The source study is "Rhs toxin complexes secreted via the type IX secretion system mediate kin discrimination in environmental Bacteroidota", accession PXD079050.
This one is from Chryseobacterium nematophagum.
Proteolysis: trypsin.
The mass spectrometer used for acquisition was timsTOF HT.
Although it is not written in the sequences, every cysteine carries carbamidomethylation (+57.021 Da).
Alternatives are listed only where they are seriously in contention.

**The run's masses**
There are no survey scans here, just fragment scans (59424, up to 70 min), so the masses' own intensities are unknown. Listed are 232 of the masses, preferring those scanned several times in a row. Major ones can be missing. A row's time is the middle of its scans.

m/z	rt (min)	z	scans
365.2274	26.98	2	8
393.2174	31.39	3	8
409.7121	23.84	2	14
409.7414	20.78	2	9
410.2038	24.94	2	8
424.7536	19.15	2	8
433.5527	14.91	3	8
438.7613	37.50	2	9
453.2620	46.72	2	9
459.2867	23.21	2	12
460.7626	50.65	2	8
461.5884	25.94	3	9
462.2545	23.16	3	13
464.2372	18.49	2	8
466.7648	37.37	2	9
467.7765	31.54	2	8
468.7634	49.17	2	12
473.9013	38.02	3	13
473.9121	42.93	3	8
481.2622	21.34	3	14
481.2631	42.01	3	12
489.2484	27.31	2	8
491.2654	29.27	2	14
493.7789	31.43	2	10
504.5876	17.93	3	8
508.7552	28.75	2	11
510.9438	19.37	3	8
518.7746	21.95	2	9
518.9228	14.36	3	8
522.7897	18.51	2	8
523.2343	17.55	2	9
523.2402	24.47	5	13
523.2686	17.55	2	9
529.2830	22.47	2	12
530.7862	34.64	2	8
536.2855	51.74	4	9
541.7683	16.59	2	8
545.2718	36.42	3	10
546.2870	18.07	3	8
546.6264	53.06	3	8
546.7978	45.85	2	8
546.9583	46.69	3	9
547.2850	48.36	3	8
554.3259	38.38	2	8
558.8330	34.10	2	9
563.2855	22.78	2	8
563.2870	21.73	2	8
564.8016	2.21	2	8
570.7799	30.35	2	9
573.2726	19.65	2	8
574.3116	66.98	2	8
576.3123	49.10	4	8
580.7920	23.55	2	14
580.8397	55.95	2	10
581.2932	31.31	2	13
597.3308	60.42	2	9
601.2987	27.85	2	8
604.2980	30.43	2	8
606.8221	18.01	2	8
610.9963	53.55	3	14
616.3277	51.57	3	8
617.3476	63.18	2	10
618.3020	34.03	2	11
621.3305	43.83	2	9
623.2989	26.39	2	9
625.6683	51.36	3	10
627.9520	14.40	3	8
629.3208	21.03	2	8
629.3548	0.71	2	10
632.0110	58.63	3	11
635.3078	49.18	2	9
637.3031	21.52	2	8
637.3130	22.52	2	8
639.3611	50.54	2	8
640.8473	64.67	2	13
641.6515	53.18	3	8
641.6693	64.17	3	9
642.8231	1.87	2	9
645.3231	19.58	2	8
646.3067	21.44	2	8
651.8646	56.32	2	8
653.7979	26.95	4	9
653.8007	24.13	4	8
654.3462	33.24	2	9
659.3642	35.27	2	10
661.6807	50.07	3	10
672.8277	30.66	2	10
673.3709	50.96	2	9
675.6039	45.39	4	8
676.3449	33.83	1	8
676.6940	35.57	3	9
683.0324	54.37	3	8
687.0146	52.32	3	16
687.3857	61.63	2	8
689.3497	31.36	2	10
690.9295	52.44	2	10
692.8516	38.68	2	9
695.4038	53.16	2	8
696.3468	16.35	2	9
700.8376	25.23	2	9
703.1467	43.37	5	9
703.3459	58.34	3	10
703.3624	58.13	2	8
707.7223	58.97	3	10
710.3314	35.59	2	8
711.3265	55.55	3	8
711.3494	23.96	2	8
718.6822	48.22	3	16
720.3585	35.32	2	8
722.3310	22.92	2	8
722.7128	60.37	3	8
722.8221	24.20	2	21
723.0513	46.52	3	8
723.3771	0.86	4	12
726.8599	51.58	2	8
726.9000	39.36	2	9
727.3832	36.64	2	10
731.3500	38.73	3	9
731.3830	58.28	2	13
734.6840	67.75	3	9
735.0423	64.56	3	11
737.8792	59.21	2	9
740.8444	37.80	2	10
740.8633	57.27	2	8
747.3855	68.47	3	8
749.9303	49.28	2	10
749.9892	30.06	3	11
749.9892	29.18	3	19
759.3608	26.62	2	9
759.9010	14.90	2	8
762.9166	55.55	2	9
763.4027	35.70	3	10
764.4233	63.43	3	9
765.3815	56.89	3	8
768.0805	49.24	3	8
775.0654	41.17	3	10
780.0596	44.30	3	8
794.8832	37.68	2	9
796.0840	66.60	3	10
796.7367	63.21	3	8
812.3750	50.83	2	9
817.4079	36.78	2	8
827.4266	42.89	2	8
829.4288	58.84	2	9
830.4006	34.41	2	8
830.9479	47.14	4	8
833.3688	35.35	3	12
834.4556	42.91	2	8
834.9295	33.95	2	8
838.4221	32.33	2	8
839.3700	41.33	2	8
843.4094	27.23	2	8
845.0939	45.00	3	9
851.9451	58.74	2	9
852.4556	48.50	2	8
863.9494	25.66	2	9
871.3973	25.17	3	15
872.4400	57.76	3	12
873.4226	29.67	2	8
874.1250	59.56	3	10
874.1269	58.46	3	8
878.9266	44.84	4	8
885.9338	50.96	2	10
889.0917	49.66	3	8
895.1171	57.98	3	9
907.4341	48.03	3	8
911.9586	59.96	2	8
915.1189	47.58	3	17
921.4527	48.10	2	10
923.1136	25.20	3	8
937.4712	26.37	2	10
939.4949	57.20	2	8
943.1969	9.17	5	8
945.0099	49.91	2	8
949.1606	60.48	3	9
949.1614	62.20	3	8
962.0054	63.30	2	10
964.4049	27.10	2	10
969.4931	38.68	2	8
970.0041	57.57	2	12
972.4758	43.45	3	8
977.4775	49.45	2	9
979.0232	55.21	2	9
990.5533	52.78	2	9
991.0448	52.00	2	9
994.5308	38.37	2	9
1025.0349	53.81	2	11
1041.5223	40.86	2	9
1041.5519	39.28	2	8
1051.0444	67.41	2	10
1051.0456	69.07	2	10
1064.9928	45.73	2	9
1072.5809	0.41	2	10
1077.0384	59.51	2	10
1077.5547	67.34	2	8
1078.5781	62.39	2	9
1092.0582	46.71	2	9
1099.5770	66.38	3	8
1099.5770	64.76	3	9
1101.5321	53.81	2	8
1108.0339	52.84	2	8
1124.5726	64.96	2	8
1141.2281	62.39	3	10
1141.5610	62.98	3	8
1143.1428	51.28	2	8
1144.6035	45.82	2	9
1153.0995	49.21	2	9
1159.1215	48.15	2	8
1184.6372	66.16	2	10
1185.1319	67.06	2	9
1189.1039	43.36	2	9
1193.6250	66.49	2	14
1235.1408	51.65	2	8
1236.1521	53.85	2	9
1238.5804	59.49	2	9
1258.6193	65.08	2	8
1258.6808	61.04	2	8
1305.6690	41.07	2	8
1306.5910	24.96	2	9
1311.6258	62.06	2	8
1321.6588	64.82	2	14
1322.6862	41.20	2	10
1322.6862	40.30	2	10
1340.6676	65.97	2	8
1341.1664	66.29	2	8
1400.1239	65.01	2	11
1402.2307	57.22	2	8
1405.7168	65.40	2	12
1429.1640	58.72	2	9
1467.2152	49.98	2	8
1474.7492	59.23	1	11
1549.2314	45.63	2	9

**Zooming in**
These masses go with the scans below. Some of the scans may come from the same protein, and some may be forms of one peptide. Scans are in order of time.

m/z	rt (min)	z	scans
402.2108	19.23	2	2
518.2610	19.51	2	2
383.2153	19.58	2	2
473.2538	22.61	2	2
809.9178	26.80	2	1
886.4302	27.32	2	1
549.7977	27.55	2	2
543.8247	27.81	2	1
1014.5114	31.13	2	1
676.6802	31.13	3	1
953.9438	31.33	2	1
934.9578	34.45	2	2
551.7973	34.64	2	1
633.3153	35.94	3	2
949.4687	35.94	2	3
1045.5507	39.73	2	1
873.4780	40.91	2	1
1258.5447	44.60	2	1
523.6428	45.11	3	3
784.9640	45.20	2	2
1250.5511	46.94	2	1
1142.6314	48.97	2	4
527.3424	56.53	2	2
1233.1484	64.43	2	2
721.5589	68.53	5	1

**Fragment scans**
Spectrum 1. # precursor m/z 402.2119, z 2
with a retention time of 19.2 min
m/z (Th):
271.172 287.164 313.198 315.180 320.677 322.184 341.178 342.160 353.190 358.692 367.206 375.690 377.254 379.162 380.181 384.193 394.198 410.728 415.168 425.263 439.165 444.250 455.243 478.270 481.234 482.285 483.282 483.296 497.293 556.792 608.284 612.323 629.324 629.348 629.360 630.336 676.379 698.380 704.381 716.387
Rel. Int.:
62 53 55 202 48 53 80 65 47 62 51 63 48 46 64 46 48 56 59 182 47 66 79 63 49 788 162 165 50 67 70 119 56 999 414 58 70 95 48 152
Peptide candidates:
* SSFGHIR: 0.98
From: DNA topoisomerase 1 (topA, A0A3M7LCM6)
Peak identities:
* 315.18 = y5++
* 358.69 = y6++
* 379.16 = b4
* 425.26 = y3
* 455.24 = internal-FGHI
* 482.29 = y4
* 612.32 = y5-NH3
* 629.35 = y5
* 698.38 = y6-H2O
* 716.39 = y6

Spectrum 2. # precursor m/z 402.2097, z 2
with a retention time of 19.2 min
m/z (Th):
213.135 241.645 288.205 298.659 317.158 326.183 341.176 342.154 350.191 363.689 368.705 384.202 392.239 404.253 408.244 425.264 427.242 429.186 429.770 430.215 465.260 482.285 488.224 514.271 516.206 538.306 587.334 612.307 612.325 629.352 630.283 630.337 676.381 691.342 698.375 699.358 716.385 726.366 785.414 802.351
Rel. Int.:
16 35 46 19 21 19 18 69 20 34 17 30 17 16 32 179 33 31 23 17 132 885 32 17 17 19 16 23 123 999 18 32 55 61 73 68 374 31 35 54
Same precursor as scan 1 and at about the same time. The peaks in common include that scan's y3, y4, y5 and y6.
Peptide candidates:
* SSFGHIR: 0.99
From: DNA topoisomerase 1 (topA, A0A3M7LCM6)
Peak identities:
* 241.65 = y4++
* 288.21 = y2
* 342.15 = internal-FGH
* 425.26 = y3
* 429.19 = internal-SFGH
* 465.26 = y4-NH3
* 482.29 = y4
* 612.33 = y5-NH3
* 629.35 = y5
* 698.38 = y6-H2O
* 699.36 = y6-NH3
* 716.39 = y6

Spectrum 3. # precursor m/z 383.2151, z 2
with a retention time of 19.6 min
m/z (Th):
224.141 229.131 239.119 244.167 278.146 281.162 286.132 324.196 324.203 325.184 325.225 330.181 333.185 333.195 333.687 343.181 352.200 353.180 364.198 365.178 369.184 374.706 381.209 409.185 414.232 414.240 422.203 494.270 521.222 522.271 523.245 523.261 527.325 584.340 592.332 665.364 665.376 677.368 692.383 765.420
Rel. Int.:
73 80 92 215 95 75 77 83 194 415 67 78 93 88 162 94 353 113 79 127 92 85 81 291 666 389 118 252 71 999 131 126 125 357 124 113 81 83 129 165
Peptide candidates:
* VHGDLPK: 0.70
From: RHS repeat-associated core domain-containing protein (D1631_08675, A0A3M7TFX6), if the peptide is right
Peak identities:
* 244.17 = y2
* 333.69 = y6++
* 374.71 = parent-NH3++
* 409.19 = b4
* 494.27 = a5
* 522.27 = b5

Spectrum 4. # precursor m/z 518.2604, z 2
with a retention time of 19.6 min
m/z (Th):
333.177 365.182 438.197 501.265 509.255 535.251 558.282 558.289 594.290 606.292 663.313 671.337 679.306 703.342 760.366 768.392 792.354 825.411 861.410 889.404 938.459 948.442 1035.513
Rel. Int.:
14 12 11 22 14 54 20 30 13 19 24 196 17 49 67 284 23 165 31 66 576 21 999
Peptide candidates:
* TLASQMAN(+0.98)AK: 0.40
* GKVTDVCEK: 0.10
The evidence is split between these peptides.
From: DNA topoisomerase 1 (topA, A0A3M7LCM6), if the peptide is right
Peak identities, taking the likeliest candidate:
* 333.18 = y3
* 501.27 = b5
* 509.26 = parent-H2O++
* 535.25 = y5
* 663.31 = y6
* 703.34 = b7
* 861.41 = a9
* 889.40 = b9
* 1035.51 = parent

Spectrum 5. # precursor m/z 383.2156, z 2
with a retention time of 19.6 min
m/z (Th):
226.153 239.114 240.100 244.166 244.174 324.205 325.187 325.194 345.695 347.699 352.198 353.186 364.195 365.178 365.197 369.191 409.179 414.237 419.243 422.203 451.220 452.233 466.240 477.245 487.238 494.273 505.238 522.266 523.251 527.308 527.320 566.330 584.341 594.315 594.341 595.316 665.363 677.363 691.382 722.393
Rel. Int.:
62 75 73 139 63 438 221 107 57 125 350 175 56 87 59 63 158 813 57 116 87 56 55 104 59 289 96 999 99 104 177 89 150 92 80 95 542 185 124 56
Peptide candidates:
* VHGDLPK: 0.65
From: RHS repeat-associated core domain-containing protein (D1631_08675, A0A3M7TFX6), if the peptide is right
Peak identities:
* 226.15 = y2-H2O
* 244.17 = y2
* 409.18 = b4
* 494.27 = a5
* 522.27 = b5

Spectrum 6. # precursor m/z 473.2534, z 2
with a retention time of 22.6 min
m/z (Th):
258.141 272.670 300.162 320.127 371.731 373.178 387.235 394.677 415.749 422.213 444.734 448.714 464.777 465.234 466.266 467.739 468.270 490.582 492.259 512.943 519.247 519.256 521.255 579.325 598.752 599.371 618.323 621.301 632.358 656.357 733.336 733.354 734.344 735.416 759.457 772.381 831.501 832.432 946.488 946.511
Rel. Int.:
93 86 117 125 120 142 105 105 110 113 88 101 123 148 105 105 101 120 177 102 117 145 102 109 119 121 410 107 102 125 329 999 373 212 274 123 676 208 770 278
Peptide candidates:
* LVDVETNR: 0.98
From: NADH-quinone oxidoreductase subunit I (nuoI, A0A3M7LFL3)
Peak identities:
* 373.18 = y3-NH3
* 519.26 = y4
* 618.32 = y5
* 733.35 = y6
* 832.43 = y7

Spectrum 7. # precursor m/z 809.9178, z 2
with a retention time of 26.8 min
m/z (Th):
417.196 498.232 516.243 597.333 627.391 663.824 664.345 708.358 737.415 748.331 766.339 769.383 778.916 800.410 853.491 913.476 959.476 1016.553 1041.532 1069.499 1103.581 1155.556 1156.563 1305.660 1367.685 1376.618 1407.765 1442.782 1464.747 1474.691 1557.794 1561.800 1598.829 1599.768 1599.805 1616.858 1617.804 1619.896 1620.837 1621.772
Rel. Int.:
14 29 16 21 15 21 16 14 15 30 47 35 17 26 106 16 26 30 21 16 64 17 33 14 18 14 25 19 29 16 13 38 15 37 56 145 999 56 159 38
Peptide candidates:
* GPPTYSYPEVQKPR: 0.99
From: NADH-quinone oxidoreductase subunit I (nuoI, A0A3M7LFL3)
Peak identities:
* 498.23 = b5-H2O
* 516.24 = b5
* 627.39 = y5
* 748.33 = b7-H2O
* 766.34 = b7
* 853.49 = y7
* 1016.55 = y8
* 1103.58 = y9
* 1367.69 = y11
* 1464.75 = y12
* 1561.80 = y13

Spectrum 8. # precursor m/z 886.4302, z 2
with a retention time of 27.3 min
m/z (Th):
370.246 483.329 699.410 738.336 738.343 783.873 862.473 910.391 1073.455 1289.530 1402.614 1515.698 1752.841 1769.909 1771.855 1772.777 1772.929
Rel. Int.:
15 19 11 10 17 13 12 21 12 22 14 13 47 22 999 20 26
Peptide candidates:
* KQIISEYGDEYSSPR: 0.90
From: DNA topoisomerase 1 (topA, A0A3M7LCM6)
Peak identities:
* 370.25 = b3
* 483.33 = b4
* 699.41 = b6
* 738.34 = y6
* 862.47 = b7
* 910.39 = y8
* 1073.46 = y9
* 1289.53 = y11
* 1402.61 = y12
* 1515.70 = y13
* 1771.86 = parent

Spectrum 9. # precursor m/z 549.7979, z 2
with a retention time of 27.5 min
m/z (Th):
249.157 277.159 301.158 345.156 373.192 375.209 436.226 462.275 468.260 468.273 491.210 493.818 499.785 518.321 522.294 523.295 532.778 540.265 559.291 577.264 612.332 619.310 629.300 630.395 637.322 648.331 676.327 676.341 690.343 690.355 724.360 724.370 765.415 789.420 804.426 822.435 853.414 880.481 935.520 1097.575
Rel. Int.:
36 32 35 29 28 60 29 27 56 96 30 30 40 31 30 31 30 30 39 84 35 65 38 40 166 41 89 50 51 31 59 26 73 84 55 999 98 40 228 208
Peptide candidates:
* YLGKDFEVK: 0.99
From: DNA topoisomerase 1 (topA, A0A3M7LCM6)
Peak identities:
* 249.16 = a2
* 277.16 = b2
* 462.28 = b4
* 468.26 = y8++
* 522.29 = y4
* 559.29 = b5-H2O
* 619.31 = y5-H2O
* 637.32 = y5
* 724.37 = b6
* 765.42 = y6
* 804.43 = y7-H2O
* 822.44 = y7
* 853.41 = b7
* 935.52 = y8

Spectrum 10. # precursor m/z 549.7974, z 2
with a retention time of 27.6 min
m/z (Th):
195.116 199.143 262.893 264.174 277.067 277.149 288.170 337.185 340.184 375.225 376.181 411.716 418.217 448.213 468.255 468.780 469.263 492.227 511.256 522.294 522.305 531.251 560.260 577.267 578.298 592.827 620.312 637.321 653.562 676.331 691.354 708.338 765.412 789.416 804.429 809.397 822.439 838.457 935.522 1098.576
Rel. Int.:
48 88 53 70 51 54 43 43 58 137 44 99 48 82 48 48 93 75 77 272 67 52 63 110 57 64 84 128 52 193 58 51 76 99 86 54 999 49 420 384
The same precursor as scan 9 and at about the same time. Shared peaks include that scan's y4, y5, y6, y7 and y8.
Peptide candidates:
* YLGKDFEVK: 0.99
From: DNA topoisomerase 1 (topA, A0A3M7LCM6)
Peak identities:
* 375.23 = y3
* 411.72 = y7++
* 522.29 = y4
* 637.32 = y5
* 765.41 = y6
* 804.43 = y7-H2O
* 822.44 = y7
* 935.52 = y8

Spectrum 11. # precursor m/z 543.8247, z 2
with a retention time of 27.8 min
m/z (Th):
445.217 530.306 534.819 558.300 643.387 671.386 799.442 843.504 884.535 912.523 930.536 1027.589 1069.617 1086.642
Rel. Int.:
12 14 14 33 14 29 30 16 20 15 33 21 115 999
Peptide candidates:
* KMALNLLQR: 0.80
From: Uncharacterized protein (D1631_06345, A0A3M7TDB1), if the peptide is right
Peak identities:
* 534.82 = parent-H2O++
* 558.30 = b5
* 643.39 = y5
* 671.39 = b6
* 884.54 = a8
* 912.52 = b8
* 1086.64 = parent

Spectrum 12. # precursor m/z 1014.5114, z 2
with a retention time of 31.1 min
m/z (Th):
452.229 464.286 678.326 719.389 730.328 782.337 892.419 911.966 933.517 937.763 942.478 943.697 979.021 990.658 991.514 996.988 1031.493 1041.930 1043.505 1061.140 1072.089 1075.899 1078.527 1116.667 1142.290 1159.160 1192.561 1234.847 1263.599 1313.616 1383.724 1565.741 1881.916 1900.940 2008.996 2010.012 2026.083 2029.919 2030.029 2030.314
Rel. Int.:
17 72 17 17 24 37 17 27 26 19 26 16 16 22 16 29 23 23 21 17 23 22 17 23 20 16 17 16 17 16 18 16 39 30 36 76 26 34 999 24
Peptide candidates:
* SASAQEAHEAIRPTDFGLK: 0.90
From: DNA topoisomerase 1 (topA, A0A3M7LCM6)
Peak identities:
* 464.29 = y4
* 719.39 = y13-NH3++
* 782.34 = b8
* 933.52 = y8
* 1383.72 = y12
* 1881.92 = b18

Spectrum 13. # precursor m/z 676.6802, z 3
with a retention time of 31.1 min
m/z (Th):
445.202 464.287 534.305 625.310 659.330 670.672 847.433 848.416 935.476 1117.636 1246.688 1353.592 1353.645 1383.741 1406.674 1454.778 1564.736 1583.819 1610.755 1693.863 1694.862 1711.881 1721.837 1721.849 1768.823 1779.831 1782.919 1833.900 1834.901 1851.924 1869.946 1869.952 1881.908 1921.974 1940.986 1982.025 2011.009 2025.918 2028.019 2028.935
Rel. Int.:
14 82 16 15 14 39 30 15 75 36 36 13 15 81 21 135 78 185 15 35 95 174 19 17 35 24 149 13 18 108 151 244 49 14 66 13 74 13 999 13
The same neutral mass as scan 12, in a different charge state and at about the same time. Recurring here: scan 12's b18, y4 and y12.
Peptide candidates:
* SASAQEAHEAIRPTDFGLK: 0.99
From: DNA topoisomerase 1 (topA, A0A3M7LCM6)
Peak identities:
* 445.20 = b5
* 464.29 = y4
* 670.67 = parent-H2O+++
* 847.43 = y15-H2O++
* 935.48 = y17++
* 1117.64 = y10
* 1246.69 = y11
* 1383.74 = y12
* 1454.78 = y13
* 1564.74 = b15
* 1583.82 = y14
* 1693.86 = y15-H2O
* 1694.86 = y15-NH3
* 1711.88 = y15
* 1768.82 = b17
* 1782.92 = y16
* 1851.92 = y17-H2O
* 1869.95 = y17
* 1881.91 = b18
* 1940.99 = y18
* 2028.02 = parent

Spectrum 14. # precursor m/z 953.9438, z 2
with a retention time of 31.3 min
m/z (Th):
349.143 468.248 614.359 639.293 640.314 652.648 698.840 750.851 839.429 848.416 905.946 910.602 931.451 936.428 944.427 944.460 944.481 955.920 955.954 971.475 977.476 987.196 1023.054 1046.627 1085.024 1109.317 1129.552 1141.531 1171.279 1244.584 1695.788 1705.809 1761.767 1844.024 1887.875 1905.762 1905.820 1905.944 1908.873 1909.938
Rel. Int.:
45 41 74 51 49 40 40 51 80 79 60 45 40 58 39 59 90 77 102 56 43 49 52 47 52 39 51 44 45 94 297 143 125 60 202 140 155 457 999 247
Peptide candidates:
* SNFGSAVDGTGGDQPEGALK: 0.90
From: RagB/SusD family nutrient uptake outer membrane protein (D1632_07405, A0A3M7LB72)
Peak identities:
* 614.36 = y6
* 698.84 = y15-H2O++
* 839.43 = y8-H2O
* 971.48 = y10
* 1129.55 = y12
* 1244.58 = y13
* 1705.81 = y18

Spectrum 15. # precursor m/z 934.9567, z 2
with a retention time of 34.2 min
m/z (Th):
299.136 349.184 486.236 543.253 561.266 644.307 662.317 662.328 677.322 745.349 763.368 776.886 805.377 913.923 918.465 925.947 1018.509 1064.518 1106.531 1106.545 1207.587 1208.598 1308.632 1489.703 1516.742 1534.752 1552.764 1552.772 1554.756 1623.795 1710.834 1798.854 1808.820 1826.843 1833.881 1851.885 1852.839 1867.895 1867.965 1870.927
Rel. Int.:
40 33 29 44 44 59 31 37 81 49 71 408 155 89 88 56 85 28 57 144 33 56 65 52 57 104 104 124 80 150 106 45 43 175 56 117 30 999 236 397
Peptide candidates:
* SASAPFTTSTLQQEASSR: 0.99
From: DNA topoisomerase 1 (topA, A0A3M7LCM6)
Peak identities:
* 299.14 = b4-H2O
* 349.18 = y3
* 543.25 = b6-H2O
* 561.27 = b6
* 644.31 = b7-H2O
* 662.32 = b7
* 677.32 = y6
* 745.35 = b8-H2O
* 763.37 = b8
* 776.89 = y14++
* 805.38 = y7
* 918.47 = y8
* 925.95 = parent-H2O++
* 1064.52 = b11
* 1106.55 = y10
* 1207.59 = y11
* 1308.63 = y12
* 1534.75 = y14-H2O
* 1552.76 = y14
* 1623.80 = y15
* 1710.83 = y16

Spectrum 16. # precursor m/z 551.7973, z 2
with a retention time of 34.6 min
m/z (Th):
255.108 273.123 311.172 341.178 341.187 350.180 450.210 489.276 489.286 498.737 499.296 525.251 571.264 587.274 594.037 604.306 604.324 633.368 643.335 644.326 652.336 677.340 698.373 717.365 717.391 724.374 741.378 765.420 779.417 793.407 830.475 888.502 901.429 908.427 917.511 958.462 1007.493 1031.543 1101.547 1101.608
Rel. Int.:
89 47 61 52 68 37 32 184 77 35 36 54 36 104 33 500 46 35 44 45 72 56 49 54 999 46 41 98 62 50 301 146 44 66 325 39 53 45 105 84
Peptide candidates:
* ANSILDNISR: 0.99
From: RagB/SusD family nutrient uptake outer membrane protein (D1632_07405, A0A3M7LB72)
Peak identities:
* 255.11 = b3-H2O
* 273.12 = b3
* 489.28 = y4
* 499.30 = b5
* 587.27 = y5-NH3
* 604.31 = y5
* 717.39 = y6
* 830.48 = y7
* 917.51 = y8
* 1031.54 = y9

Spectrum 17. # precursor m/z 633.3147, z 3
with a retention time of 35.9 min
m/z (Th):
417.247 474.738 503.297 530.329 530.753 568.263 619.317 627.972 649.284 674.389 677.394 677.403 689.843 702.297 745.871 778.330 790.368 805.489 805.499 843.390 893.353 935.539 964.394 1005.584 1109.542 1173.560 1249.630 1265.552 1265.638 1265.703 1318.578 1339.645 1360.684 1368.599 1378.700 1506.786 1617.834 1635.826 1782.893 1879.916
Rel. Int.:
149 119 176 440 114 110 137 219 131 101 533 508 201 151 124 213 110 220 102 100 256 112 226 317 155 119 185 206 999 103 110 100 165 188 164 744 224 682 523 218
Peptide candidates:
* DFEKEEDAEKFLAQAK: 0.99
From: DNA topoisomerase 1 (topA, A0A3M7LCM6)
Peak identities:
* 417.25 = y4
* 503.30 = y9++
* 530.33 = y5
* 649.28 = b5
* 677.39 = y6
* 689.84 = y12++
* 778.33 = b6
* 805.49 = y7
* 893.35 = b7
* 964.39 = b8
* 1005.58 = y9
* 1249.63 = y11
* 1360.68 = y12-H2O
* 1368.60 = b11
* 1378.70 = y12
* 1506.79 = y13
* 1617.83 = y14-H2O
* 1635.83 = y14
* 1782.89 = y15

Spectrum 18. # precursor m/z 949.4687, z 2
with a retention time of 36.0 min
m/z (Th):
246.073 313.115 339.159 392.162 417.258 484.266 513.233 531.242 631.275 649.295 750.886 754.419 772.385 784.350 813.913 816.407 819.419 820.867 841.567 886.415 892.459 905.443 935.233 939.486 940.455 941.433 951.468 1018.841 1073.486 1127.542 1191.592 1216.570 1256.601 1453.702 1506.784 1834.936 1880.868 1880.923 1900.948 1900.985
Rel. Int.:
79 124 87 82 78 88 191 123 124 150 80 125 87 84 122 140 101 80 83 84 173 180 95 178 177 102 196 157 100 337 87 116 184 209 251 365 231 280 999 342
Peptide candidates:
* DFEKEEDAEKFLAQAK: 0.60
From: DNA topoisomerase 1 (topA, A0A3M7LCM6), if the peptide is right
Peak identities:
* 631.28 = b5-H2O
* 649.30 = b5
* 940.46 = parent-H2O++
* 1506.78 = y13

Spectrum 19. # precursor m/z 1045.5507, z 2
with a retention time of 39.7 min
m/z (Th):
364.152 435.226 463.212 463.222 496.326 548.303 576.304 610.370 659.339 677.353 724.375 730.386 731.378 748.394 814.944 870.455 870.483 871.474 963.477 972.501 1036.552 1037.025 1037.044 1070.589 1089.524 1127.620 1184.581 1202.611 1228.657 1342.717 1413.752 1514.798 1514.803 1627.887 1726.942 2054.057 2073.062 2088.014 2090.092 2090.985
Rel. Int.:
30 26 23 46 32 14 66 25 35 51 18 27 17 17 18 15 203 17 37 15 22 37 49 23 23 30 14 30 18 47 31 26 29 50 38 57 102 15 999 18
Peptide candidates:
* EAYVLTANTGSIPYNHVIK: 0.99
From: RagB/SusD family nutrient uptake outer membrane protein (D1632_07405, A0A3M7LB72)
Peak identities:
* 364.15 = b3
* 435.23 = a4
* 463.22 = b4
* 496.33 = y4
* 576.30 = b5
* 610.37 = y5
* 659.34 = b6-H2O
* 677.35 = b6
* 730.39 = b7-H2O
* 748.39 = b7
* 870.48 = y7
* 963.48 = b9
* 972.50 = b18++
* 1036.55 = parent-H2O++
* 1037.04 = parent-NH3++
* 1070.59 = y9
* 1089.52 = b11-H2O
* 1127.62 = y10
* 1202.61 = b12-H2O
* 1228.66 = y11
* 1342.72 = y12
* 1413.75 = y13
* 1514.80 = y14
* 1627.89 = y15
* 1726.94 = y16
* 2090.09 = parent

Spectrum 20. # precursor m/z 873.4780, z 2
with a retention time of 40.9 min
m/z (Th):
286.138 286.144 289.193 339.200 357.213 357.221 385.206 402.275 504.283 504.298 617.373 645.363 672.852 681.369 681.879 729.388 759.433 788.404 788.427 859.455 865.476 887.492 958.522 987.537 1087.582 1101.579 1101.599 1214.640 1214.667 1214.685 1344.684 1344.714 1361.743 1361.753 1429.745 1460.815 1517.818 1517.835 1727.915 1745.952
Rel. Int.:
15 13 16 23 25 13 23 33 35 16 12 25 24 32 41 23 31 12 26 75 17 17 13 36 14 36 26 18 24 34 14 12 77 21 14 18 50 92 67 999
Peptide candidates:
* LDGVFLNKAEQEIAAK: 0.99
From: DNA topoisomerase 1 (topA, A0A3M7LCM6)
Peak identities:
* 286.14 = b3
* 357.21 = a4
* 385.21 = b4
* 402.28 = y4
* 645.36 = b6
* 672.85 = b12++
* 681.37 = y12++
* 729.39 = b13++
* 759.43 = y14++
* 788.40 = y7
* 859.46 = y8
* 887.49 = b8
* 958.52 = b9
* 987.54 = y9
* 1087.58 = b10
* 1101.60 = y10
* 1214.67 = y11
* 1344.68 = b12
* 1344.71 = y12-NH3
* 1361.74 = y12
* 1460.82 = y13
* 1517.84 = y14
* 1745.95 = parent

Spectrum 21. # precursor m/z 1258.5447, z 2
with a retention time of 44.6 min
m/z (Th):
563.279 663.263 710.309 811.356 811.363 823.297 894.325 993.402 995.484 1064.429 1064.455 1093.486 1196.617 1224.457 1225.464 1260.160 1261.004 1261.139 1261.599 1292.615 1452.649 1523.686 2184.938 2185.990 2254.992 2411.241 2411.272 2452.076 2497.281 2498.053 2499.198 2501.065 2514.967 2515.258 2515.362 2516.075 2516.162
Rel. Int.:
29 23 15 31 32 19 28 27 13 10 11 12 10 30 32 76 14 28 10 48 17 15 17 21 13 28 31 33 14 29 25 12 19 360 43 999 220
Peptide candidates:
* CTACGLCAVACPAEAITM(+15.99)TASER: 0.90
From: NADH-quinone oxidoreductase subunit I (nuoI, A0A3M7LFL3)
Peak identities:
* 563.28 = y5
* 663.26 = b6
* 710.31 = y6
* 811.36 = y7
* 823.30 = b7
* 894.33 = b8
* 993.40 = b9
* 995.48 = y9
* 1064.43 = b10
* 1224.46 = b11
* 1225.46 = b11 13C
* 1292.62 = y12
* 1452.65 = y13
* 1523.69 = y14
* 2254.99 = y21
* 2516.08 = parent

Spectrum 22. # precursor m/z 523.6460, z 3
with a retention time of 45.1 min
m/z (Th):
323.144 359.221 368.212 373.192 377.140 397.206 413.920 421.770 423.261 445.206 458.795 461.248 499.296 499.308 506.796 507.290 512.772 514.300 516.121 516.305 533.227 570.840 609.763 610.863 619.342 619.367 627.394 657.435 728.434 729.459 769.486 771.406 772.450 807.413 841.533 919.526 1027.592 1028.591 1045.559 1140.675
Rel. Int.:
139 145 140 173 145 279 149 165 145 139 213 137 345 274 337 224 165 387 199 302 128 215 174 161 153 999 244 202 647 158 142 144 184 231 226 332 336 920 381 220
Peptide candidates:
* ALFPIGELTKPQVR: 0.99
From: tRNA-specific 2-thiouridylase MnmA (mnmA, A0A3M7LFG4)
Peak identities:
* 397.21 = internal-PIGE
* 499.30 = y4
* 514.30 = y9++
* 570.84 = y10++
* 619.37 = y11++
* 627.39 = y5
* 728.43 = y6
* 841.53 = y7
* 1027.59 = y9
* 1140.68 = y10

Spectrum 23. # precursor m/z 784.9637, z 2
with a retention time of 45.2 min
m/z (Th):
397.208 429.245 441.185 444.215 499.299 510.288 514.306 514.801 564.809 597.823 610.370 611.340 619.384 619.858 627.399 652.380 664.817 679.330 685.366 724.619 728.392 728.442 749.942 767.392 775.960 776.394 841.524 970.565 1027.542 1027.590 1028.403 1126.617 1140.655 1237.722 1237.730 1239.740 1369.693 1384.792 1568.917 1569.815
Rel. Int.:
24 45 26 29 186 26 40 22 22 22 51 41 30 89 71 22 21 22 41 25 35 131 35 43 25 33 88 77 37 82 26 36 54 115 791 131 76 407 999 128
The same neutral mass as scan 22, in a different charge state and at about the same time. The peaks in common include scan 22's y4, y5, y6, y7, y9, y9++ and y10.
Peptide candidates:
* ALFPIGELTKPQVR: 0.99
From: tRNA-specific 2-thiouridylase MnmA (mnmA, A0A3M7LFG4)
Peak identities:
* 397.21 = internal-PIGE
* 429.25 = b4
* 499.30 = y4
* 510.29 = internal-PIGEL
* 514.31 = y9++
* 610.37 = y5-NH3
* 611.34 = internal-PIGELT
* 627.40 = y5
* 728.39 = b7
* 728.44 = y6
* 775.96 = parent-H2O++
* 841.52 = y7
* 970.57 = y8
* 1027.59 = y9
* 1140.66 = y10
* 1237.73 = y11
* 1384.79 = y12
* 1568.92 = parent

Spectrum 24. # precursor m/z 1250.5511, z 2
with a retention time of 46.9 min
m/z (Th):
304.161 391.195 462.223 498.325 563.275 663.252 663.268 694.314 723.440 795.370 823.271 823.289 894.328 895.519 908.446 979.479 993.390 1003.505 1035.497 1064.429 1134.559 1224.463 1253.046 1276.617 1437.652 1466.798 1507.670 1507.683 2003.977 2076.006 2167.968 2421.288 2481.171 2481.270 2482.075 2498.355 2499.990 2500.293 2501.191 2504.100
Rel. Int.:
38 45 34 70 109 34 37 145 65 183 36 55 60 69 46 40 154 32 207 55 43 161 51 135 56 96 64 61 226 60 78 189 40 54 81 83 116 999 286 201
Against scan 21, this peptide measures about 15.99 Da lighter. The peaks in common include that scan's b6, b7, b8, b9, b10, b11 and y5. Moved by the same mass: scan 21's y6 to 694.31, y7 to 795.37, y9 to 979.48, y12 to 1276.62, y14 to 1507.68.
Peptide candidates:
* CTACGLCAVACPAEAITMTASER: 0.99
From: NADH-quinone oxidoreductase subunit I (nuoI, A0A3M7LFL3)
Peak identities:
* 304.16 = y2
* 391.20 = y3
* 462.22 = y4
* 563.28 = y5
* 663.25 = b6
* 694.31 = y6
* 795.37 = y7
* 823.29 = b7
* 894.33 = b8
* 908.45 = y8
* 979.48 = y9
* 993.39 = b9
* 1064.43 = b10
* 1224.46 = b11
* 1276.62 = y12
* 1507.68 = y14
* 2167.97 = y20

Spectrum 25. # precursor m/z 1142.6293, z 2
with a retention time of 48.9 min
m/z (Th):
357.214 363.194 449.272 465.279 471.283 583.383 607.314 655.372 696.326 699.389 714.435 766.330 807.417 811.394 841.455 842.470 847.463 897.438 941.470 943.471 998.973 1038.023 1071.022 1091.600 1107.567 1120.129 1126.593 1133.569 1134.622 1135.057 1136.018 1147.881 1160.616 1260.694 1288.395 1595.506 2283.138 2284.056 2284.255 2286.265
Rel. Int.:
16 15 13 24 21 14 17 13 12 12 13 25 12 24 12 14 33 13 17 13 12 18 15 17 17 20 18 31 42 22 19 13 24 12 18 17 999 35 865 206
Peptide candidates:
* IIKDLEEALVNINTTNATVGR: 0.60
From: RagB/SusD family nutrient uptake outer membrane protein (D1632_07405, A0A3M7LB72), if the peptide is right
Peak identities:
* 583.38 = b5
* 841.46 = b7
* 1160.62 = y11
* 2284.26 = parent

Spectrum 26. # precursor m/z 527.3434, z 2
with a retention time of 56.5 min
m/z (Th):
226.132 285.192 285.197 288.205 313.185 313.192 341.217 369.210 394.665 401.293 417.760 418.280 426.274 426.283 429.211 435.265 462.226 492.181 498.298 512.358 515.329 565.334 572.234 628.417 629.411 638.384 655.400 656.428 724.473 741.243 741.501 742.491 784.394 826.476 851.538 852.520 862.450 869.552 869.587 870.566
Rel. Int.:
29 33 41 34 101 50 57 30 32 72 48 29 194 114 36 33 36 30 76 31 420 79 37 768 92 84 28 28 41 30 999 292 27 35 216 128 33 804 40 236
Peptide candidates:
* ALQLLNLLR: 0.99
From: RagB/SusD family nutrient uptake outer membrane protein (D1632_07405, A0A3M7LB72)
Peak identities:
* 285.19 = a3
* 288.21 = y2
* 313.19 = b3
* 341.22 = internal-LLN
* 401.29 = y3
* 426.27 = b4
* 498.30 = y4-NH3
* 515.33 = y4
* 628.42 = y5
* 724.47 = y6-NH3
* 741.50 = y6
* 852.52 = y7-NH3
* 869.55 = y7

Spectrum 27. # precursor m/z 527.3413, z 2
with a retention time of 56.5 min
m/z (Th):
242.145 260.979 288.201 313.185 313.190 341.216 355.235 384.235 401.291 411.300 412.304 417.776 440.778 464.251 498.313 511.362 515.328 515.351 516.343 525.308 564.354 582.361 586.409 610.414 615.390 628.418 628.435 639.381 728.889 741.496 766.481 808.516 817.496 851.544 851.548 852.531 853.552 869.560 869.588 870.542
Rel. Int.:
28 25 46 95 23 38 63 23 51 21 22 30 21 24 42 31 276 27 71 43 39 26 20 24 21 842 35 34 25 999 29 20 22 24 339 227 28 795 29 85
Same precursor as scan 26 and at about the same time. The peaks in common include that scan's b3, y2, y3, y4, y5, y6 and y7.
Peptide candidates:
* ALQLLNLLR: 0.99
From: RagB/SusD family nutrient uptake outer membrane protein (D1632_07405, A0A3M7LB72)
Peak identities:
* 288.20 = y2
* 313.19 = b3
* 341.22 = internal-LLN
* 355.24 = internal-LQL
* 401.29 = y3
* 498.31 = y4-NH3
* 515.33 = y4
* 628.42 = y5
* 741.50 = y6
* 766.48 = b7
* 852.53 = y7-NH3
* 869.56 = y7

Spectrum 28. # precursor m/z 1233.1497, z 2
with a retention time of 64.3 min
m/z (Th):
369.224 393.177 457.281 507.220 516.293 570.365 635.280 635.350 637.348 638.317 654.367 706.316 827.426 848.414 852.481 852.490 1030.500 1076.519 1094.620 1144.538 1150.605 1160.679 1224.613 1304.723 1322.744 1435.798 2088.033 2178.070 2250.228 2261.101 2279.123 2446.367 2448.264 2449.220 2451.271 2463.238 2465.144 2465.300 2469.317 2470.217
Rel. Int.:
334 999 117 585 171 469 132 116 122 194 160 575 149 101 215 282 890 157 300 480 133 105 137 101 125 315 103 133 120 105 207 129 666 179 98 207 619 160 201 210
Peptide candidates:
* FVLPIPQDAINLNPNIAQNPNY: 0.90
From: RagB/SusD family nutrient uptake outer membrane protein (D1632_07405, A0A3M7LB72)
Peak identities:
* 393.18 = y3
* 457.28 = b4
* 507.22 = y4
* 570.37 = b5
* 635.28 = y5
* 706.32 = y6
* 1030.50 = y9
* 1094.62 = b10
* 1144.54 = y10
* 1304.72 = b12-NH3
* 1435.80 = b13

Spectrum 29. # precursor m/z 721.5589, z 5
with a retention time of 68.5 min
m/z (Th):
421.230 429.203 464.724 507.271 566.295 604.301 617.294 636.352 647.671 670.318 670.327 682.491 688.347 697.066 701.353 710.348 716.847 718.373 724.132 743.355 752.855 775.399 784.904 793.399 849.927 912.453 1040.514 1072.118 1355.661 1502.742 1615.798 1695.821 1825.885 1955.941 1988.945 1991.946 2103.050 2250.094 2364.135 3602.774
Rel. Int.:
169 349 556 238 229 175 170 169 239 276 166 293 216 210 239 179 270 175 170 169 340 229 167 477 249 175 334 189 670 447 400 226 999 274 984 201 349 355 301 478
Peptide candidates:
* KSHHFYGALAQDFLYEEEGTLKDLEHQIER: 0.90
From: CBS domain-containing protein (D1631_02905, A0A3M7TBY8)
Peak identities:
* 429.20 = b7++
* 464.72 = b8++
* 566.30 = y14+++
* 701.35 = y17+++
* 743.36 = b13-NH3++
* 775.40 = y13-H2O++
* 793.40 = y6-H2O
* 1355.66 = b12
* 1502.74 = b13
* 1615.80 = b14
* 1825.89 = y15
* 1988.95 = y16
* 2364.14 = y19

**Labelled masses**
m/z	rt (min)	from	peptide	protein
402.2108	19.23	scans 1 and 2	SSFGHIR	topA
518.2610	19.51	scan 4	TLASQMAN(+0.98)AK (only a guess)	topA, if the peptide is right
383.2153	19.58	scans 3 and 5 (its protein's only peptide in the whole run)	VHGDLPK (uncertain)	RHS repeat-associated core domain-containing protein (A0A3M7TFX6), if the peptide is right (rests on one peptide)
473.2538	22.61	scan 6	LVDVETNR	nuoI
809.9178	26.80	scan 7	GPPTYSYPEVQKPR	nuoI
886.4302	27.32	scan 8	KQIISEYGDEYSSPR	topA
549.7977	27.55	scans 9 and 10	YLGKDFEVK	topA
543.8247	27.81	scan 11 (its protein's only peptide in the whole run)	KMALNLLQR (uncertain)	Uncharacterized protein (A0A3M7TDB1), if the peptide is right (rests on one peptide)
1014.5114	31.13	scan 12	SASAQEAHEAIRPTDFGLK	topA
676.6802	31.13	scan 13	SASAQEAHEAIRPTDFGLK	topA
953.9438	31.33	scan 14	SNFGSAVDGTGGDQPEGALK	RagB/SusD family nutrient uptake outer membrane protein (A0A3M7LB72)
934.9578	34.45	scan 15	SASAPFTTSTLQQEASSR	topA
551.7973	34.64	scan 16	ANSILDNISR	RagB/SusD family nutrient uptake outer membrane protein (A0A3M7LB72)
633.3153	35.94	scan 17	DFEKEEDAEKFLAQAK	topA
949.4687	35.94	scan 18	DFEKEEDAEKFLAQAK (uncertain)	topA, if the peptide is right
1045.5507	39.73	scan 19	EAYVLTANTGSIPYNHVIK	RagB/SusD family nutrient uptake outer membrane protein (A0A3M7LB72)
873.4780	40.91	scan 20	LDGVFLNKAEQEIAAK	topA
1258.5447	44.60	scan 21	CTACGLCAVACPAEAITM(+15.99)TASER	nuoI
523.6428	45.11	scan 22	ALFPIGELTKPQVR	mnmA
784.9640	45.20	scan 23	ALFPIGELTKPQVR	mnmA
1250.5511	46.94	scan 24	CTACGLCAVACPAEAITMTASER	nuoI
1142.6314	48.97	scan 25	IIKDLEEALVNINTTNATVGR (uncertain)	RagB/SusD family nutrient uptake outer membrane protein (A0A3M7LB72), if the peptide is right
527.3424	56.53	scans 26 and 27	ALQLLNLLR	RagB/SusD family nutrient uptake outer membrane protein (A0A3M7LB72)
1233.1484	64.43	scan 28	FVLPIPQDAINLNPNIAQNPNY	RagB/SusD family nutrient uptake outer membrane protein (A0A3M7LB72)
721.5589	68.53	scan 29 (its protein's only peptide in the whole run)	KSHHFYGALAQDFLYEEEGTLKDLEHQIER	CBS domain-containing protein (A0A3M7TBY8) (rests on one peptide)

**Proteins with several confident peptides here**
- Scans 1, 2, 8, 9, 10, 12, 13, 15, 17 and 20: 7 peptides of DNA topoisomerase 1 (topA, A0A3M7LCM6). These scans cover residues 20-35, 192-207, 211-226, 243-260, 301-315 and 321-339 of its 853 residues. Scans 4 and 18 may belong here too.
- Scans 6, 7, 21 and 24: 3 peptides of NADH-quinone oxidoreductase subunit I (nuoI, A0A3M7LFL3). These scans cover residues 44-57, 77-99 and 144-151 of its 184 residues.
- Scans 14, 16, 19, 26, 27 and 28: 5 peptides of RagB/SusD family nutrient uptake outer membrane protein (D1632_07405, A0A3M7LB72). These scans cover residues 119-128, 325-343, 384-392, 441-460 and 469-490 of its 490 residues. Scan 25 may belong here too.